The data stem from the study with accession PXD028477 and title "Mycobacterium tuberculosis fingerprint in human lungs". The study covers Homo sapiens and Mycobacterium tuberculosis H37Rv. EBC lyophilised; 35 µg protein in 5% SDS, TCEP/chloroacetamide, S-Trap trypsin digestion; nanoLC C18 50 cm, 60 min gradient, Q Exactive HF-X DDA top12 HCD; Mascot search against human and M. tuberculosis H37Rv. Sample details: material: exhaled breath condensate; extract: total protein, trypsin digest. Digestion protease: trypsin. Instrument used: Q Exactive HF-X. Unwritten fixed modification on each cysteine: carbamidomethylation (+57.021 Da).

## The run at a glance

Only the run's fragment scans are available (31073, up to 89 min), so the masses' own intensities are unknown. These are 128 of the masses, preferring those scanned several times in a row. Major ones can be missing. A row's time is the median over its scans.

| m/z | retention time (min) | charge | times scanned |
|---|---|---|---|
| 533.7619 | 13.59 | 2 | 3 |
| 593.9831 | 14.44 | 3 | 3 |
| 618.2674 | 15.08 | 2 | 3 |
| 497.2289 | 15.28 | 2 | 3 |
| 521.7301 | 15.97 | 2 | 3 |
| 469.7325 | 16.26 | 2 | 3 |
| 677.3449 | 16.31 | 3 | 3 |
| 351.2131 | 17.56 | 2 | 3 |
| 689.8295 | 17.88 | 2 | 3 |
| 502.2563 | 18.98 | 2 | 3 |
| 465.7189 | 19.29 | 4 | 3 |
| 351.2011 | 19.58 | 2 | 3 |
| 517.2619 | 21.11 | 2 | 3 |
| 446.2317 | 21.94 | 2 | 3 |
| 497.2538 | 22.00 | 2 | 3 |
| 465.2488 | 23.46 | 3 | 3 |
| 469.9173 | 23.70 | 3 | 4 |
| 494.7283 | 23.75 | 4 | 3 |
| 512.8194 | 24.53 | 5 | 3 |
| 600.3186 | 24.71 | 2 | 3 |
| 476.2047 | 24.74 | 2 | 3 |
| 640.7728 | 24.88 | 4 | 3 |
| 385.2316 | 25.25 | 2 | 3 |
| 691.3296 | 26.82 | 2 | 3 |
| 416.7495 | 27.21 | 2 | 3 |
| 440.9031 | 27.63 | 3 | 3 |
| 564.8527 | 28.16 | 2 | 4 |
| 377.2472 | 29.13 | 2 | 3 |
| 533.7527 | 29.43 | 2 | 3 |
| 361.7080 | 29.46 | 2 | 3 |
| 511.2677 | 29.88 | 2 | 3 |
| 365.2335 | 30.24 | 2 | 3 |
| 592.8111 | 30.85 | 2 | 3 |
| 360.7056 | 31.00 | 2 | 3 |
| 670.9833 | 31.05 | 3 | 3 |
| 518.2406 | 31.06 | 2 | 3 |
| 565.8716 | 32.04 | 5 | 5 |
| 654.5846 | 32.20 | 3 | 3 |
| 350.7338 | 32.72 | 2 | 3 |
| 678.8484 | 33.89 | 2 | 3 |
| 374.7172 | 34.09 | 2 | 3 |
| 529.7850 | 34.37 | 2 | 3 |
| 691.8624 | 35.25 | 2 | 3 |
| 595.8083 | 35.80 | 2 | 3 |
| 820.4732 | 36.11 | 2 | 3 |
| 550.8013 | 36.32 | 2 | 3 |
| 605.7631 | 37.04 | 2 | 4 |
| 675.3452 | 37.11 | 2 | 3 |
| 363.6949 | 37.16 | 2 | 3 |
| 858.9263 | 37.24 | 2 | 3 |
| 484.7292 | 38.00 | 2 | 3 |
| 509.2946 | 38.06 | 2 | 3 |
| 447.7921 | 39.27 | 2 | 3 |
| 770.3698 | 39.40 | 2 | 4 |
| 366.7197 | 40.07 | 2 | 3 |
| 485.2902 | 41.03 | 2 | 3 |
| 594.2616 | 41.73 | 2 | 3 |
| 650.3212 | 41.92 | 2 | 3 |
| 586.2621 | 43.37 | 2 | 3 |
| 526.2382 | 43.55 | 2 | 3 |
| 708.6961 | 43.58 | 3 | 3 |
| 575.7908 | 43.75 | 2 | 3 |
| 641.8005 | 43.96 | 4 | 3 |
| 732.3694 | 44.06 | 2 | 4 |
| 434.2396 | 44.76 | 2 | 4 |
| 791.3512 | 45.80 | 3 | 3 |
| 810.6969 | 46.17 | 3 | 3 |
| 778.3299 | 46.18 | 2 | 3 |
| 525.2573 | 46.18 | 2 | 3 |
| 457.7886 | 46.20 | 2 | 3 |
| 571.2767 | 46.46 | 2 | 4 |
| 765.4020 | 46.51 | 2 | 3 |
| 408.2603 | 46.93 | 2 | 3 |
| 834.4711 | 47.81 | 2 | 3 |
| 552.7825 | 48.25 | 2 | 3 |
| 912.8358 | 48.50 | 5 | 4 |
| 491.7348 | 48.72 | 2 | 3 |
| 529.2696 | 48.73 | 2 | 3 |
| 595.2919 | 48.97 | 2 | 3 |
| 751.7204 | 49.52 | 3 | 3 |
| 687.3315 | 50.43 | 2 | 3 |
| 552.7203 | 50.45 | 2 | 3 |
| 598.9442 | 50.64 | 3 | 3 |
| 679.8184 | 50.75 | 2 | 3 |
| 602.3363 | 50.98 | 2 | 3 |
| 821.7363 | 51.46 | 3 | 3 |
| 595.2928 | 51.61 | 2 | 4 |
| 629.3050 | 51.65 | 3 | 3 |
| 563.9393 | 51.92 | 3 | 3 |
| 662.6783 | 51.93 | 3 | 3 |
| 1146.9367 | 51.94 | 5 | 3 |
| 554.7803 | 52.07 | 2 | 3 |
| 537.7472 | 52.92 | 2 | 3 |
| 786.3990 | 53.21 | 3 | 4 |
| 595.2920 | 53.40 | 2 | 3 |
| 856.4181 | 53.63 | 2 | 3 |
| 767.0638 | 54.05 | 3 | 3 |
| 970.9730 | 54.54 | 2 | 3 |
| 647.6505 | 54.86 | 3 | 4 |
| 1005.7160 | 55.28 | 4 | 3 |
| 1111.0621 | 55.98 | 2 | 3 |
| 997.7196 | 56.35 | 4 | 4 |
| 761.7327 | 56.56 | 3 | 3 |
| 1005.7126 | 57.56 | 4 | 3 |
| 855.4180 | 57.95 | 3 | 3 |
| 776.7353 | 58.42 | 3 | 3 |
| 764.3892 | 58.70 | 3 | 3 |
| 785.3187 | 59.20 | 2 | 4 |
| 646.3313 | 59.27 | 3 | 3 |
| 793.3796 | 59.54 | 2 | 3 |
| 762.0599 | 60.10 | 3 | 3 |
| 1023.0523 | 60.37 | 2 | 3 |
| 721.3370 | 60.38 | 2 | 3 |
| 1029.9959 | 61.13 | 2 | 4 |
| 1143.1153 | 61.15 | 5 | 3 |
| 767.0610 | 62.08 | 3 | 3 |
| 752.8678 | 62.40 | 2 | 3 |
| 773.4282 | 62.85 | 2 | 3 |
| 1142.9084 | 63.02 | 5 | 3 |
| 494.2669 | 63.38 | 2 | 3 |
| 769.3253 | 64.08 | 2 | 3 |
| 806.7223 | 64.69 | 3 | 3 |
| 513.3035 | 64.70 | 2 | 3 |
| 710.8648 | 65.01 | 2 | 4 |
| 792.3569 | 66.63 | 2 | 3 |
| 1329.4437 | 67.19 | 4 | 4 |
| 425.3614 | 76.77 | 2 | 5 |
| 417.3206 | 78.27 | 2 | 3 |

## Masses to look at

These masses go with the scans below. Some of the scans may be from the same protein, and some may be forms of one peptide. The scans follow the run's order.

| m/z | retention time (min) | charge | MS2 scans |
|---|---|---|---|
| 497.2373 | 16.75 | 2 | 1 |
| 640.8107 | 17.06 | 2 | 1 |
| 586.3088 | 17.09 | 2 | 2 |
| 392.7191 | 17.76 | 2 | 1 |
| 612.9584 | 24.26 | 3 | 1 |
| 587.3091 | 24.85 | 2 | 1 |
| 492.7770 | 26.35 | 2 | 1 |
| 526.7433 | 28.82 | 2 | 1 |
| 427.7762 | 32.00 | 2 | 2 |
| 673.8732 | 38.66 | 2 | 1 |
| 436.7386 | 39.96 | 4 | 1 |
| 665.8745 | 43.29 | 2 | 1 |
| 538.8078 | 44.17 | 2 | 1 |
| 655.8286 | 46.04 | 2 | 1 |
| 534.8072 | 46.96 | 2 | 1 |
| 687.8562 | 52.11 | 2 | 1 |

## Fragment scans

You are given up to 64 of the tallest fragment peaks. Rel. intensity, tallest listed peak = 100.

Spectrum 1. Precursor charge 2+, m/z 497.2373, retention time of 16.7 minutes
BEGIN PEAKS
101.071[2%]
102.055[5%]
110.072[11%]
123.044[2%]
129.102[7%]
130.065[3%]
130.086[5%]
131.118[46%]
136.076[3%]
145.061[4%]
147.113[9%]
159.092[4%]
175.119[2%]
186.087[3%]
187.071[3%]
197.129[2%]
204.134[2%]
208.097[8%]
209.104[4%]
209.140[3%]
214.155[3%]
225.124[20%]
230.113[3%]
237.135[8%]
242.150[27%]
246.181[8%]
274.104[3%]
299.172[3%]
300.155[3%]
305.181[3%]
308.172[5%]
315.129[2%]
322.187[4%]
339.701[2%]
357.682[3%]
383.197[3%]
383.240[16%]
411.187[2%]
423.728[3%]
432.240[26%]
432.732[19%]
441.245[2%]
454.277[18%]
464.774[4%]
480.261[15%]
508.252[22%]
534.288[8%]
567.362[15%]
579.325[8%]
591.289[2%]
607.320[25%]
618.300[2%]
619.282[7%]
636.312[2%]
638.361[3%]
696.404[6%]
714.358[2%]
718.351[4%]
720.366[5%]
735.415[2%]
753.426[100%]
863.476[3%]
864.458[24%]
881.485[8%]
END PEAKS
What it could be:
  SGEWTGATGK, probability 90%
Protein: Glucose-6-phosphate isomerase (pgi, P9WN69, Mycobacterium tuberculosis)
Fragment matches: 102.055 [imm. E], 129.102 [y1-H2O], 130.086 [y1-NH3], 145.061 [b2], 147.113 [y1], 159.092 [imm. W], 204.134 [y2], 274.104 [b3], 305.181 [y3], 534.288 [y6], 720.366 [y7]
Looks chimeric with: LQGEIAHVK, 2+, precursor 497.79. Ions: 242.150 [b2], 246.181 [y2], 299.172 [b3], 383.240 [y3], 454.277 [y4], 567.362 [y5], 696.404 [y6], 753.426 [y7], 881.485 [y8]

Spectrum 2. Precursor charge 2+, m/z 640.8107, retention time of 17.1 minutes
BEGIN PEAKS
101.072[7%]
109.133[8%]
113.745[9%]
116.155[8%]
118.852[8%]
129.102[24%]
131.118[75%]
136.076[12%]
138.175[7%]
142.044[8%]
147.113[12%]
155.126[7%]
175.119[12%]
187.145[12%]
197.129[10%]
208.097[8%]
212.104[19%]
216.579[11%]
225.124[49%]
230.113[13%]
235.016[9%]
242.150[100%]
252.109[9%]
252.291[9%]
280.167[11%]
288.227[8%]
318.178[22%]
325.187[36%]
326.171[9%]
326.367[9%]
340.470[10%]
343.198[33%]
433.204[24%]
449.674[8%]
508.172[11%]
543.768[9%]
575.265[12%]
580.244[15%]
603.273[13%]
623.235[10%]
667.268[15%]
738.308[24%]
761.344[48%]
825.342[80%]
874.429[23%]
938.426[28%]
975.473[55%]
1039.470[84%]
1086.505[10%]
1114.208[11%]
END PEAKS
What it could be:
  IQTISASM(ox)DGNK, probability 99%
Protein: Probable diacyglycerol O-acyltransferase tgs2 (tgs2, P9WKC7, Mycobacterium tuberculosis)
Fragment matches: 101.072 [imm. Q], 129.102 [y1-H2O], 147.113 [y1], 212.104 [int(QT-H2O)], 225.124 [b2-NH3], 230.113 [int(QT)], 242.150 [b2], 318.178 [y3], 325.187 [b3-H2O], 326.171 [b3-NH3], 343.198 [b3], 433.204 [y4], 575.265 [y11-H2O++], 580.244 [y5], 603.273 [y6-CH4SO], 667.268 [y6], 738.308 [y7], 761.344 [y8-CH4SO], 825.342 [y8], 874.429 [y9-CH4SO], 938.426 [y9], 975.473 [y10-CH4SO], 1039.470 [y10]

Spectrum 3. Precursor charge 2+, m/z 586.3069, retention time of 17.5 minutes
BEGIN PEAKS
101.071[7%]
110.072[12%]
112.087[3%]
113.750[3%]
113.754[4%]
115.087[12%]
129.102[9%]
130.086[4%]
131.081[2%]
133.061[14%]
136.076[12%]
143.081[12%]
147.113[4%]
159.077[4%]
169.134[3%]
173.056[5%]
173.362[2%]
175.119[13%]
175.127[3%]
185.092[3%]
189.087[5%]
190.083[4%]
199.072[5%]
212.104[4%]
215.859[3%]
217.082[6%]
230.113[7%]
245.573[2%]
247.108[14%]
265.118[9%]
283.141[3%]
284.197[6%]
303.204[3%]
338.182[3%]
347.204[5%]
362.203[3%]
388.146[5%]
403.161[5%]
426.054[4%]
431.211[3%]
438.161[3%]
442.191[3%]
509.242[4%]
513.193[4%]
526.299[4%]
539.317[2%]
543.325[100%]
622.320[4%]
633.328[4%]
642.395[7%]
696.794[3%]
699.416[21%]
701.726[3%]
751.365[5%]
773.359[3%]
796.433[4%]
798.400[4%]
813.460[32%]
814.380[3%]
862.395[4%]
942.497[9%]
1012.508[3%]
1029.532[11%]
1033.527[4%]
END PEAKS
What it could be:
  AASENGVPVTAR, probability 99%
Protein: Uncharacterized FAD-linked oxidoreductase Rv2280 (Rv2280, P9WIT1, Mycobacterium tuberculosis)
Fragment matches: 112.087 [imm. R-NH3], 115.087 [a2], 131.081 [int(AS-CO)], 143.081 [b2], 159.077 [int(AS)], 175.119 [y1], 189.087 [int(SE-CO)], 199.072 [int(SE-H2O)], 212.104 [b3-H2O], 217.082 [int(SE)], 230.113 [b3], 347.204 [y3], 388.146 [int(SENG)], 513.193 [b6-NH3], 526.299 [y5-NH3], 543.325 [y5], 642.395 [y6], 699.416 [y7], 796.433 [y8-NH3], 813.460 [y8], 942.497 [y9], 1012.508 [y10-NH3], 1029.532 [y10]
Looks chimeric with: EYQELM(ox)NTK, 2+, precursor 586.27. Ions: 147.113 [y1], 362.203 [y3], 509.242 [y4], 622.320 [y5], 751.365 [y6]

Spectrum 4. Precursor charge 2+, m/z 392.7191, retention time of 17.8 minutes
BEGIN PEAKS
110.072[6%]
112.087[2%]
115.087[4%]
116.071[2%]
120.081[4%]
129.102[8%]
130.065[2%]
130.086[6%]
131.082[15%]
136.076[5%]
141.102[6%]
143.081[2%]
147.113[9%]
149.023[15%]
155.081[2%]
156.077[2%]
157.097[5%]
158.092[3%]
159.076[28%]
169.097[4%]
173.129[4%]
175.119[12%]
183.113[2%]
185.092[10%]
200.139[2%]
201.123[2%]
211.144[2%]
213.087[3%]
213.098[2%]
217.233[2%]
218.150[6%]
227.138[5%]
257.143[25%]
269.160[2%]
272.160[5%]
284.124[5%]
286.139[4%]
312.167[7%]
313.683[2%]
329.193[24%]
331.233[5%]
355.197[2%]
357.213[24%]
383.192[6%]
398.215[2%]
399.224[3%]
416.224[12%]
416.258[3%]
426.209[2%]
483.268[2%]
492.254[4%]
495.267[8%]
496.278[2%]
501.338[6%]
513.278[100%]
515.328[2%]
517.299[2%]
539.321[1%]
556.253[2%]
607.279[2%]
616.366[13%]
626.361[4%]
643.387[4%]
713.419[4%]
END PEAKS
What it could be:
  SALPSPGR, probability 98%
Protein: Probable diacyglycerol O-acyltransferase tgs2 (tgs2, P9WKC7, Mycobacterium tuberculosis)
Fragment matches: 112.087 [imm. R-NH3], 131.082 [a2], 155.081 [int(PG)], 157.097 [int(PS-CO)], 158.092 [y1-NH3], 159.076 [b2], 175.119 [y1], 185.092 [int(PS)], 211.144 [int(LP)], 257.143 [y5++], 272.160 [b3], 312.167 [y3-NH3], 313.683 [y6++], 329.193 [y3], 398.215 [y4-H2O], 416.224 [y4], 495.267 [y5-H2O], 513.278 [y5], 626.361 [y6]

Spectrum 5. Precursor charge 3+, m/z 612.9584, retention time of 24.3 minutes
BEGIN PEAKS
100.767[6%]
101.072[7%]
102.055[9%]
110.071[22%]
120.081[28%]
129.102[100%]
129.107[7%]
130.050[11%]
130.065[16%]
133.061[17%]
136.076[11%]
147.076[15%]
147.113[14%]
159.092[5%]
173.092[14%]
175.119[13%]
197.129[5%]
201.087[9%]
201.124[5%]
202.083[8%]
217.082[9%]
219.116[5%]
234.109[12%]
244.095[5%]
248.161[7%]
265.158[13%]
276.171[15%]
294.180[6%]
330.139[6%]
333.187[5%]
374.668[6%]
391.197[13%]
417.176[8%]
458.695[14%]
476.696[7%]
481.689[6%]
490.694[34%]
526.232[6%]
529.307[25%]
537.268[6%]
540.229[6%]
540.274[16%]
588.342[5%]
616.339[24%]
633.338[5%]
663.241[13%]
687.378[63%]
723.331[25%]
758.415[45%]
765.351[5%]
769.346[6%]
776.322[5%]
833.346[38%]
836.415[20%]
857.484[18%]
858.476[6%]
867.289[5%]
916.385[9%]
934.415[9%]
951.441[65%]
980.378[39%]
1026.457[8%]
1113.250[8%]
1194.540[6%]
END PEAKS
What it could be: no peptide assigned
Part of the spectrum fits: FKDLGEENFK, 2+, precursor 613.81. Ions: 147.113 [y1], 276.171 [b2], 294.180 [y2], 391.197 [b3], 537.268 [y4], 723.331 [y6], 836.415 [y7], 951.441 [y8]

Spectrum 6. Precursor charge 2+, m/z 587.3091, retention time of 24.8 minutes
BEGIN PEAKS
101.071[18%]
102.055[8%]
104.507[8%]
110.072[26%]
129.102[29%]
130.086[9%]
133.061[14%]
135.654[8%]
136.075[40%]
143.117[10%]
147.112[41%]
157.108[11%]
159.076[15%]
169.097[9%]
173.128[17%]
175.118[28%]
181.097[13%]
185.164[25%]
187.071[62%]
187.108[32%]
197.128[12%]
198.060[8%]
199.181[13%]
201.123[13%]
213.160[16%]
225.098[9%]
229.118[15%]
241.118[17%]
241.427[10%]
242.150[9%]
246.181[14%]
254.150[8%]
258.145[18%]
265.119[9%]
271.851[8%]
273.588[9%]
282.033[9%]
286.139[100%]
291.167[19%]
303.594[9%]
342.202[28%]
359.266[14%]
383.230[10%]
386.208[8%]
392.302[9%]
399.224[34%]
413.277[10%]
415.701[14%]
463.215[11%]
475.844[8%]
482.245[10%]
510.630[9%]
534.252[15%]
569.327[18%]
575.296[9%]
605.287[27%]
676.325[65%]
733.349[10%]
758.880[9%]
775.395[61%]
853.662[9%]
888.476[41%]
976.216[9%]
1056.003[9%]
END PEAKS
What it could be:
  DAVIVAAAGDGSK, probability 99%
Protein: Mycosin-5 (mycP5, O53945, Mycobacterium tuberculosis)
Fragment matches: 129.102 [y1-H2O], 130.086 [y1-NH3], 147.112 [y1], 159.076 [a2], 185.164 [int(VI-CO)], 187.071 [b2], 213.160 [int(VI)], 242.150 [int(VAA)], 258.145 [a3], 286.139 [b3], 291.167 [y3], 399.224 [b4], 463.215 [y5], 534.252 [y6], 569.327 [b6], 605.287 [y7], 676.325 [y8], 775.395 [y9], 888.476 [y10]

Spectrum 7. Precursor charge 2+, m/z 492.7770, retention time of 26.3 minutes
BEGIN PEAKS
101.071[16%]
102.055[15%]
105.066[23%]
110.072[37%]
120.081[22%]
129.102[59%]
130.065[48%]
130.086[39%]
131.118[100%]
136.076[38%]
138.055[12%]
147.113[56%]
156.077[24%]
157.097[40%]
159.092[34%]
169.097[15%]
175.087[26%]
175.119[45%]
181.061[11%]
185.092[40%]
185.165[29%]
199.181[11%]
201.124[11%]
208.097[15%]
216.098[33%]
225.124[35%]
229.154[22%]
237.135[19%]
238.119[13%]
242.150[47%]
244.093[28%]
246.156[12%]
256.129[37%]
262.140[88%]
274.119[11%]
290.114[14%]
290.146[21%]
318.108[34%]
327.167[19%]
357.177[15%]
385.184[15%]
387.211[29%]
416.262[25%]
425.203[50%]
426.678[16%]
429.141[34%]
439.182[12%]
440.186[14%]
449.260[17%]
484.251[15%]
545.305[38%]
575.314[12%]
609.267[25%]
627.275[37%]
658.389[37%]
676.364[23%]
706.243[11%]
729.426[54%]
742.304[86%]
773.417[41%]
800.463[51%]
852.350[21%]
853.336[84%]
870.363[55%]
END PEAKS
What it could be:
  SPAALEAVAR, probability 99%
Protein: Conserved protein (Rv1084, O53432, Mycobacterium tuberculosis)
Fragment matches: 102.055 [imm. E], 157.097 [a2], 175.119 [y1], 185.092 [b2], 238.119 [b3-H2O], 242.150 [int(AVA)], 246.156 [y2], 256.129 [b3], 327.167 [b4], 416.262 [y4], 449.260 [y9++], 545.305 [y5], 658.389 [y6], 729.426 [y7], 800.463 [y8]

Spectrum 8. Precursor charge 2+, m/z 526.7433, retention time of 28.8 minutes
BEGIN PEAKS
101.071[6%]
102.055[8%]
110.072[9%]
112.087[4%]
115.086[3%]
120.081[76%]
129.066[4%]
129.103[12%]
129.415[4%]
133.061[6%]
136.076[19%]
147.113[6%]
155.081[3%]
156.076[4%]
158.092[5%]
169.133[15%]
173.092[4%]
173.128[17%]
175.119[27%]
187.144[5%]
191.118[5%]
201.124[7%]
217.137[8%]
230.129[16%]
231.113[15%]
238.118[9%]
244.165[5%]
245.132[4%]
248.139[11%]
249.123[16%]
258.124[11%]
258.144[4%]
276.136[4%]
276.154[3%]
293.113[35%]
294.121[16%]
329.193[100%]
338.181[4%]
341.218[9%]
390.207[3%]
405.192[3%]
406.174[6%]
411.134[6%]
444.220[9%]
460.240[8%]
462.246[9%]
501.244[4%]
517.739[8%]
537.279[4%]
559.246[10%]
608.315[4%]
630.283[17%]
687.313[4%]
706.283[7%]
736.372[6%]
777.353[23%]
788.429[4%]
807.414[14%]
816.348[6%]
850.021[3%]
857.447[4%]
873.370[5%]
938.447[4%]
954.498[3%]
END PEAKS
What it could be:
  QFFADDPGR, probability 99%
Protein: Glucose-6-phosphate isomerase (pgi, P9WN69, Mycobacterium tuberculosis)
Fragment matches: 101.071 [a1], 112.087 [imm. R-NH3], 120.081 [imm. F], 155.081 [int(PG)], 158.092 [y1-NH3], 175.119 [y1], 248.139 [a2], 258.124 [b2-H2O], 276.136 [b2], 329.193 [y3], 405.192 [b3-H2O], 406.174 [b3-NH3], 444.220 [y4], 517.739 [precursor-H2O++], 559.246 [y5], 630.283 [y6], 706.283 [b6-H2O], 777.353 [y7]

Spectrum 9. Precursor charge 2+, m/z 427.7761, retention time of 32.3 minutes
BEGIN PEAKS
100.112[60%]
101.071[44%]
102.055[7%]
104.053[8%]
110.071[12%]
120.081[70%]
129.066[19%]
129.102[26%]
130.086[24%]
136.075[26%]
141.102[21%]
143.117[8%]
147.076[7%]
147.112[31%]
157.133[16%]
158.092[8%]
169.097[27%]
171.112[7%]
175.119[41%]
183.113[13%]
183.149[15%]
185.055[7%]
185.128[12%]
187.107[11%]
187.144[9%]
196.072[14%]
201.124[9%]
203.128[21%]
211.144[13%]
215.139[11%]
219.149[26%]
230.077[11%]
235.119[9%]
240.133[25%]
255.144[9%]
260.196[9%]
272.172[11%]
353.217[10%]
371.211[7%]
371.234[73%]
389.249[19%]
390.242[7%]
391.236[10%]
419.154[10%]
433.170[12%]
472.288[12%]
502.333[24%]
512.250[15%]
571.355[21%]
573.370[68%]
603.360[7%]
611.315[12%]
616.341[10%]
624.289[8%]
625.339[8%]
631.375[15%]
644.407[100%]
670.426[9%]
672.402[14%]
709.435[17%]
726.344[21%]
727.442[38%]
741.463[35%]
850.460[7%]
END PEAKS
What it could be:
  LPAAIITR, probability 99%
Protein: Chorismate pyruvate-lyase (Rv2949c, P9WIC5, Mycobacterium tuberculosis)
Fragment matches: 158.092 [y1-NH3], 175.119 [y1], 183.149 [a2], 211.144 [b2], 240.133 [int(PAA)], 353.217 [b4], 371.234 [y7++], 389.249 [y3], 502.333 [y4], 573.370 [y5], 644.407 [y6], 741.463 [y7]

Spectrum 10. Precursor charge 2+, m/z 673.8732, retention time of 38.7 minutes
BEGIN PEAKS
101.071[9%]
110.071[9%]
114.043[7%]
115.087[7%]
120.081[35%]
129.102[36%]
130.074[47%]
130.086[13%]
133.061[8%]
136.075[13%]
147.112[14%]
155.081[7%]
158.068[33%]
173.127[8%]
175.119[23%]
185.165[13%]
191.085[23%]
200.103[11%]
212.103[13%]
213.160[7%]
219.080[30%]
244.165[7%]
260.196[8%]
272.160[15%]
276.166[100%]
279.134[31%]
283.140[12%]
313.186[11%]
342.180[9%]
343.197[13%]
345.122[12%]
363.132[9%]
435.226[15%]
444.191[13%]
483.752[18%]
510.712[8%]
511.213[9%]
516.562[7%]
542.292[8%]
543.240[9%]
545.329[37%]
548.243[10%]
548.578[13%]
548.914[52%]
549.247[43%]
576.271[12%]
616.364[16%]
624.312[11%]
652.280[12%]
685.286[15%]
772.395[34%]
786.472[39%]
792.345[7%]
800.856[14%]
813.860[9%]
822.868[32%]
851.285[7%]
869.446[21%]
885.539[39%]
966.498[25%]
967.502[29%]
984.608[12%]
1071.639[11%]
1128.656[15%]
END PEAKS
What it could be:
  M(ox)AGSVVGLAPSTLK, probability 99%
Protein: Probable diacyglycerol O-acyltransferase tgs2 (tgs2, P9WKC7, Mycobacterium tuberculosis)
Fragment matches: 129.102 [y1-H2O], 130.086 [y1-NH3], 147.112 [y1], 155.081 [b2-CH4SO], 191.085 [a2], 212.103 [b3-CH4SO], 219.080 [b2], 260.196 [y2], 343.197 [int(GSVV)], 345.122 [b4-H2O], 363.132 [b4], 444.191 [b5-H2O], 545.329 [y5], 616.364 [y6], 786.472 [y8], 885.539 [y9], 984.608 [y10], 1071.639 [y11], 1128.656 [y12]

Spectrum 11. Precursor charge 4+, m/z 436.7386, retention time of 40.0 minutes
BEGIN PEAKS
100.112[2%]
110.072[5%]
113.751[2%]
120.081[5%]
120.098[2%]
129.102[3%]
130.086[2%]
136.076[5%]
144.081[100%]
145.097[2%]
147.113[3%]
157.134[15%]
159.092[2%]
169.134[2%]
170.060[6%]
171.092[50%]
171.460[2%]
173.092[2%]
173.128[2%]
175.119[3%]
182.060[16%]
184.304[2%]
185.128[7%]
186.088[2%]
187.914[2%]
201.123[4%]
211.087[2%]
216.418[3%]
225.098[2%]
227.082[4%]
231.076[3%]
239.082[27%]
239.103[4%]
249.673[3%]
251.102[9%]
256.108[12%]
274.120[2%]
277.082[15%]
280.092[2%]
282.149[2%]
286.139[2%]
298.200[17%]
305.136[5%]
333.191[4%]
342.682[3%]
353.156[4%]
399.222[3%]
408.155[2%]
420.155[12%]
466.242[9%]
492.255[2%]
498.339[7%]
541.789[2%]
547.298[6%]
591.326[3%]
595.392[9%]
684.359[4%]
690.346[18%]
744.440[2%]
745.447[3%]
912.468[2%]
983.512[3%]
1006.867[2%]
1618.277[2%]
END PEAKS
What it could be:
  HSQIPVVADIHFQPR, probability 90%
Protein: 4-hydroxy-3-methylbut-2-en-1-yl diphosphate synthase (flavodoxin) (ispG, P9WKG3, Mycobacterium tuberculosis)
Fragment matches: 110.072 [imm. H], 120.081 [imm. F], 175.119 [y1], 225.098 [b2], 282.149 [b5++], 342.682 [y5++], 353.156 [b3], 399.222 [y6++], 466.242 [b4], 492.255 [y8++], 541.789 [y9++], 547.298 [y4], 591.326 [y10++], 684.359 [y5], 912.468 [y7], 983.512 [y8]

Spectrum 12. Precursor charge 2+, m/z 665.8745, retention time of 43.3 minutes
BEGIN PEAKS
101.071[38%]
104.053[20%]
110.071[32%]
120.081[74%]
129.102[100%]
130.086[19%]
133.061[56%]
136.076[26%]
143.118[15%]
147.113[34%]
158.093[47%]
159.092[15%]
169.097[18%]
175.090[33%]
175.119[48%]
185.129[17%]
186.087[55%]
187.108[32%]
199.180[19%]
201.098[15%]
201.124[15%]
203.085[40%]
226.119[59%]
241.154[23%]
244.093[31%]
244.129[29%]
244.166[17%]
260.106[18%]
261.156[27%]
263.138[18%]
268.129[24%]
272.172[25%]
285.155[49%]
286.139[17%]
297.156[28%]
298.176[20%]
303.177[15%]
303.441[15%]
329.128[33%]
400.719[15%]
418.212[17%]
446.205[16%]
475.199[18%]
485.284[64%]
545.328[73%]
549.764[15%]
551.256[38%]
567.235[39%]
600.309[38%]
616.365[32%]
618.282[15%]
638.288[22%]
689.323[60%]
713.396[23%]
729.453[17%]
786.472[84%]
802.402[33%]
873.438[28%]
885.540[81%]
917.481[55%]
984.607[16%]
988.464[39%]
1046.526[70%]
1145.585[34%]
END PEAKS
Relative to scan 10, the neutral mass is about 16.00 Da lighter. Shared peaks include that scan's y1, y5, y6, y8, y9 and y10. Shifted by that mass: scan 10's b2 to 203.085.
What it could be:
  MAGSVVGLAPSTLK, probability 99%
Protein: Probable diacyglycerol O-acyltransferase tgs2 (tgs2, P9WKC7, Mycobacterium tuberculosis)
Fragment matches: 104.053 [imm. M], 129.102 [y1-H2O], 130.086 [y1-NH3], 147.113 [y1], 175.090 [a2], 203.085 [b2], 226.119 [int(GSV-H2O)], 244.129 [int(GSV)], 260.106 [b3], 268.129 [int(PST-H2O)], 286.139 [int(PST)], 329.128 [b4-H2O], 418.212 [a5], 446.205 [b5], 545.328 [y5], 616.365 [y6], 729.453 [y7], 786.472 [y8], 885.540 [y9], 984.607 [y10]

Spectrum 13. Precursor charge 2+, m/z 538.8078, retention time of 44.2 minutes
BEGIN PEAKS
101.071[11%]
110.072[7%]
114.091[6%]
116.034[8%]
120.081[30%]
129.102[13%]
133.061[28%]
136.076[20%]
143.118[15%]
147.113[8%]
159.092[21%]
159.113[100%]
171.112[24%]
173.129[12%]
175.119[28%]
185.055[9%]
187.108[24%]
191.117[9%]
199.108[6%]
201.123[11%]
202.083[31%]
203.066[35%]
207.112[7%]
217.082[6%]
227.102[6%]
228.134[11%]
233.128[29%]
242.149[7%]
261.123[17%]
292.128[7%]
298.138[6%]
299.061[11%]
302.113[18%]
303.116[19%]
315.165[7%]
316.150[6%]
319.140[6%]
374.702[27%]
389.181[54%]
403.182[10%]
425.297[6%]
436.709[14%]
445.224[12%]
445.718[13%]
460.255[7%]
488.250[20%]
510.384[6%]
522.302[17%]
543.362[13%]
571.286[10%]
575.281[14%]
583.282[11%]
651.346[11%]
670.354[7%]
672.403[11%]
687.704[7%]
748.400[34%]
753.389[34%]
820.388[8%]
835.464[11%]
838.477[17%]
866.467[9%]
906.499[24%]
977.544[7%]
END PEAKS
What it could be:
  VAAYELLAAR, probability 95%
Protein: 4-hydroxy-3-methylbut-2-en-1-yl diphosphate synthase (flavodoxin) (ispG, P9WKG3, Mycobacterium tuberculosis)
Fragment matches: 136.076 [imm. Y], 143.118 [a2], 171.112 [b2], 175.119 [y1], 242.149 [b3], 543.362 [y5], 672.403 [y6], 835.464 [y7], 906.499 [y8], 977.544 [y9]

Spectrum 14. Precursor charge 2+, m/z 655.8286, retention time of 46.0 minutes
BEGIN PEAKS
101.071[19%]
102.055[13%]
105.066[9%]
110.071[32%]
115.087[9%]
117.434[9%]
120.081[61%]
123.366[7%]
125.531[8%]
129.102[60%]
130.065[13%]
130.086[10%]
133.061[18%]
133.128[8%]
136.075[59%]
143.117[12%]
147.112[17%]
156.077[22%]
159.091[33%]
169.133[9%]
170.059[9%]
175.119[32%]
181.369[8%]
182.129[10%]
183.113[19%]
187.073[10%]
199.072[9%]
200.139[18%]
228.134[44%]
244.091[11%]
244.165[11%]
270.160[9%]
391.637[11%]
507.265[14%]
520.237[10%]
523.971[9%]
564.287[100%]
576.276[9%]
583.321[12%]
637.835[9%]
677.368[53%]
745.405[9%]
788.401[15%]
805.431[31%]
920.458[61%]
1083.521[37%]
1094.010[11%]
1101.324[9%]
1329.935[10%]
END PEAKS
What it could be:
  GGIYDQLGGGFAR, probability 99%
Protein: Conserved protein (Rv1084, O53432, Mycobacterium tuberculosis)
Fragment matches: 101.071 [imm. Q], 120.081 [imm. F], 136.075 [imm. Y], 175.119 [y1], 200.139 [a3], 228.134 [b3], 244.091 [int(DQ)], 507.265 [y5], 520.237 [int(IYDQ)], 564.287 [y6], 677.368 [y7], 788.401 [y8-NH3], 805.431 [y8], 920.458 [y9], 1083.521 [y10]

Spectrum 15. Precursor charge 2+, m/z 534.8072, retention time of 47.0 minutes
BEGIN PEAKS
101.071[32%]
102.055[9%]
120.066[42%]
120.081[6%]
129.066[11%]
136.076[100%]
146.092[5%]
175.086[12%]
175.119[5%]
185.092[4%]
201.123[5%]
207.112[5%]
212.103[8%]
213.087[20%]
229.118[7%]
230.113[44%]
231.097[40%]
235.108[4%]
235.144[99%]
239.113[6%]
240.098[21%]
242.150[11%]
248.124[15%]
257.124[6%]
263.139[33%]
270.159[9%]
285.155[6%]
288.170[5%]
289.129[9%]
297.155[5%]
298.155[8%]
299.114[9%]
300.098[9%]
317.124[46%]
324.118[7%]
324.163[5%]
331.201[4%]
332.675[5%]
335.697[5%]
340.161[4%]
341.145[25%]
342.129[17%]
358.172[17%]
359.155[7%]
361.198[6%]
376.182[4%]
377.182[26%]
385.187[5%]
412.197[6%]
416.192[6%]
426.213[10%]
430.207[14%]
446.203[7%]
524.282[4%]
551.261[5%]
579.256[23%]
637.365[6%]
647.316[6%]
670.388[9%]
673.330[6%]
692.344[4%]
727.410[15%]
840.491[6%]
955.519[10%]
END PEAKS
What it could be:
  IDLGPDLVAR, probability 90%
Protein: Anthranilate phosphoribosyltransferase (trpD, P9WFX5, Mycobacterium tuberculosis)
Fragment matches: 175.119 [y1], 201.123 [a2], 229.118 [b2], 335.697 [y6++], 670.388 [y6], 727.410 [y7], 840.491 [y8], 955.519 [y9]

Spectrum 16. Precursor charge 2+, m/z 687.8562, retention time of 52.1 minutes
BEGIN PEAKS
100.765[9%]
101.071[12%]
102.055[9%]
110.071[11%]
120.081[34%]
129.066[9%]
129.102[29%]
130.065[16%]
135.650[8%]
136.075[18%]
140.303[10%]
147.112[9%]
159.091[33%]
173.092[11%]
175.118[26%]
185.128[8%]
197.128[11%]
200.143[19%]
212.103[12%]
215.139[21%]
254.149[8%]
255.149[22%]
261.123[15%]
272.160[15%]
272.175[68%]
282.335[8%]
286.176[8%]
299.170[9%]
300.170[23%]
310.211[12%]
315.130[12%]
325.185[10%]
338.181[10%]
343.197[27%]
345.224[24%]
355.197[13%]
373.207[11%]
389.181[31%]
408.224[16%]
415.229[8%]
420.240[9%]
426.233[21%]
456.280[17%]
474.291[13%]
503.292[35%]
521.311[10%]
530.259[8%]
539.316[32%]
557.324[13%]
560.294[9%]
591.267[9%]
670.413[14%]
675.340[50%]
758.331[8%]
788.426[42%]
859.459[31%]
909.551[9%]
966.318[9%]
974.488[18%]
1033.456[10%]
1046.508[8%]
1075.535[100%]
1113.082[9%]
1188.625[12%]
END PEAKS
What it could be:
  WLTDALGDAAVSR, probability 99%
Protein: Glucose-6-phosphate isomerase (pgi, P9WN69, Mycobacterium tuberculosis)
Fragment matches: 159.091 [imm. W], 175.118 [y1], 272.175 [a2], 300.170 [b2], 315.130 [int(GDAA)], 415.229 [y4-NH3], 503.292 [y5], 675.340 [y7], 788.426 [y8], 859.459 [y9], 974.488 [y10], 1075.535 [y11], 1188.625 [y12]

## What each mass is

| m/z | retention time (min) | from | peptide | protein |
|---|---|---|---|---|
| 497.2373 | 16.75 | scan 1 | SGEWTGATGK | pgi |
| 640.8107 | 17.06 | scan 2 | IQTISASM(ox)DGNK | tgs2 |
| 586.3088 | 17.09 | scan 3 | AASENGVPVTAR | Rv2280 |
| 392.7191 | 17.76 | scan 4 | SALPSPGR | tgs2 |
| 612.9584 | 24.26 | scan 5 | unassigned | - |
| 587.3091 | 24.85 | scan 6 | DAVIVAAAGDGSK | mycP5 |
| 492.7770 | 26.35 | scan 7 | SPAALEAVAR | Conserved protein (O53432) |
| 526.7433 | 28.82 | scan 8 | QFFADDPGR | pgi |
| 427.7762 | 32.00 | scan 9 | LPAAIITR | Rv2949c |
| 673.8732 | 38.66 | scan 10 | M(ox)AGSVVGLAPSTLK | tgs2 |
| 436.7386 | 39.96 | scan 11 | HSQIPVVADIHFQPR | ispG |
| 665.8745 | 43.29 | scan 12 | MAGSVVGLAPSTLK | tgs2 |
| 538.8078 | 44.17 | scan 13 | VAAYELLAAR | ispG |
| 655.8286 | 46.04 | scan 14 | GGIYDQLGGGFAR | Conserved protein (O53432) |
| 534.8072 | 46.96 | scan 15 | IDLGPDLVAR | trpD |
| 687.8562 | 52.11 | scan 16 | WLTDALGDAAVSR | pgi |

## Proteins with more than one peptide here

- Scans 1, 8 and 16: 3 peptides of Glucose-6-phosphate isomerase (pgi, P9WN69, Mycobacterium tuberculosis). These scans cover residues 32-40, 138-147 and 228-240 of its 553 residues.
- Scans 2, 4, 10 and 12: 3 peptides of Probable diacyglycerol O-acyltransferase tgs2 (tgs2, P9WKC7, Mycobacterium tuberculosis). These scans cover residues 88-95, 192-205 and 324-335 of its 454 residues.
- Scans 7 and 14: 2 peptides of Conserved protein (Rv1084, O53432, Mycobacterium tuberculosis). These scans cover residues 225-234 and 242-254 of its 673 residues.
- Scans 11 and 13: 2 peptides of 4-hydroxy-3-methylbut-2-en-1-yl diphosphate synthase (flavodoxin) (ispG, P9WKG3, Mycobacterium tuberculosis). These scans cover residues 87-101 and 199-208 of its 387 residues.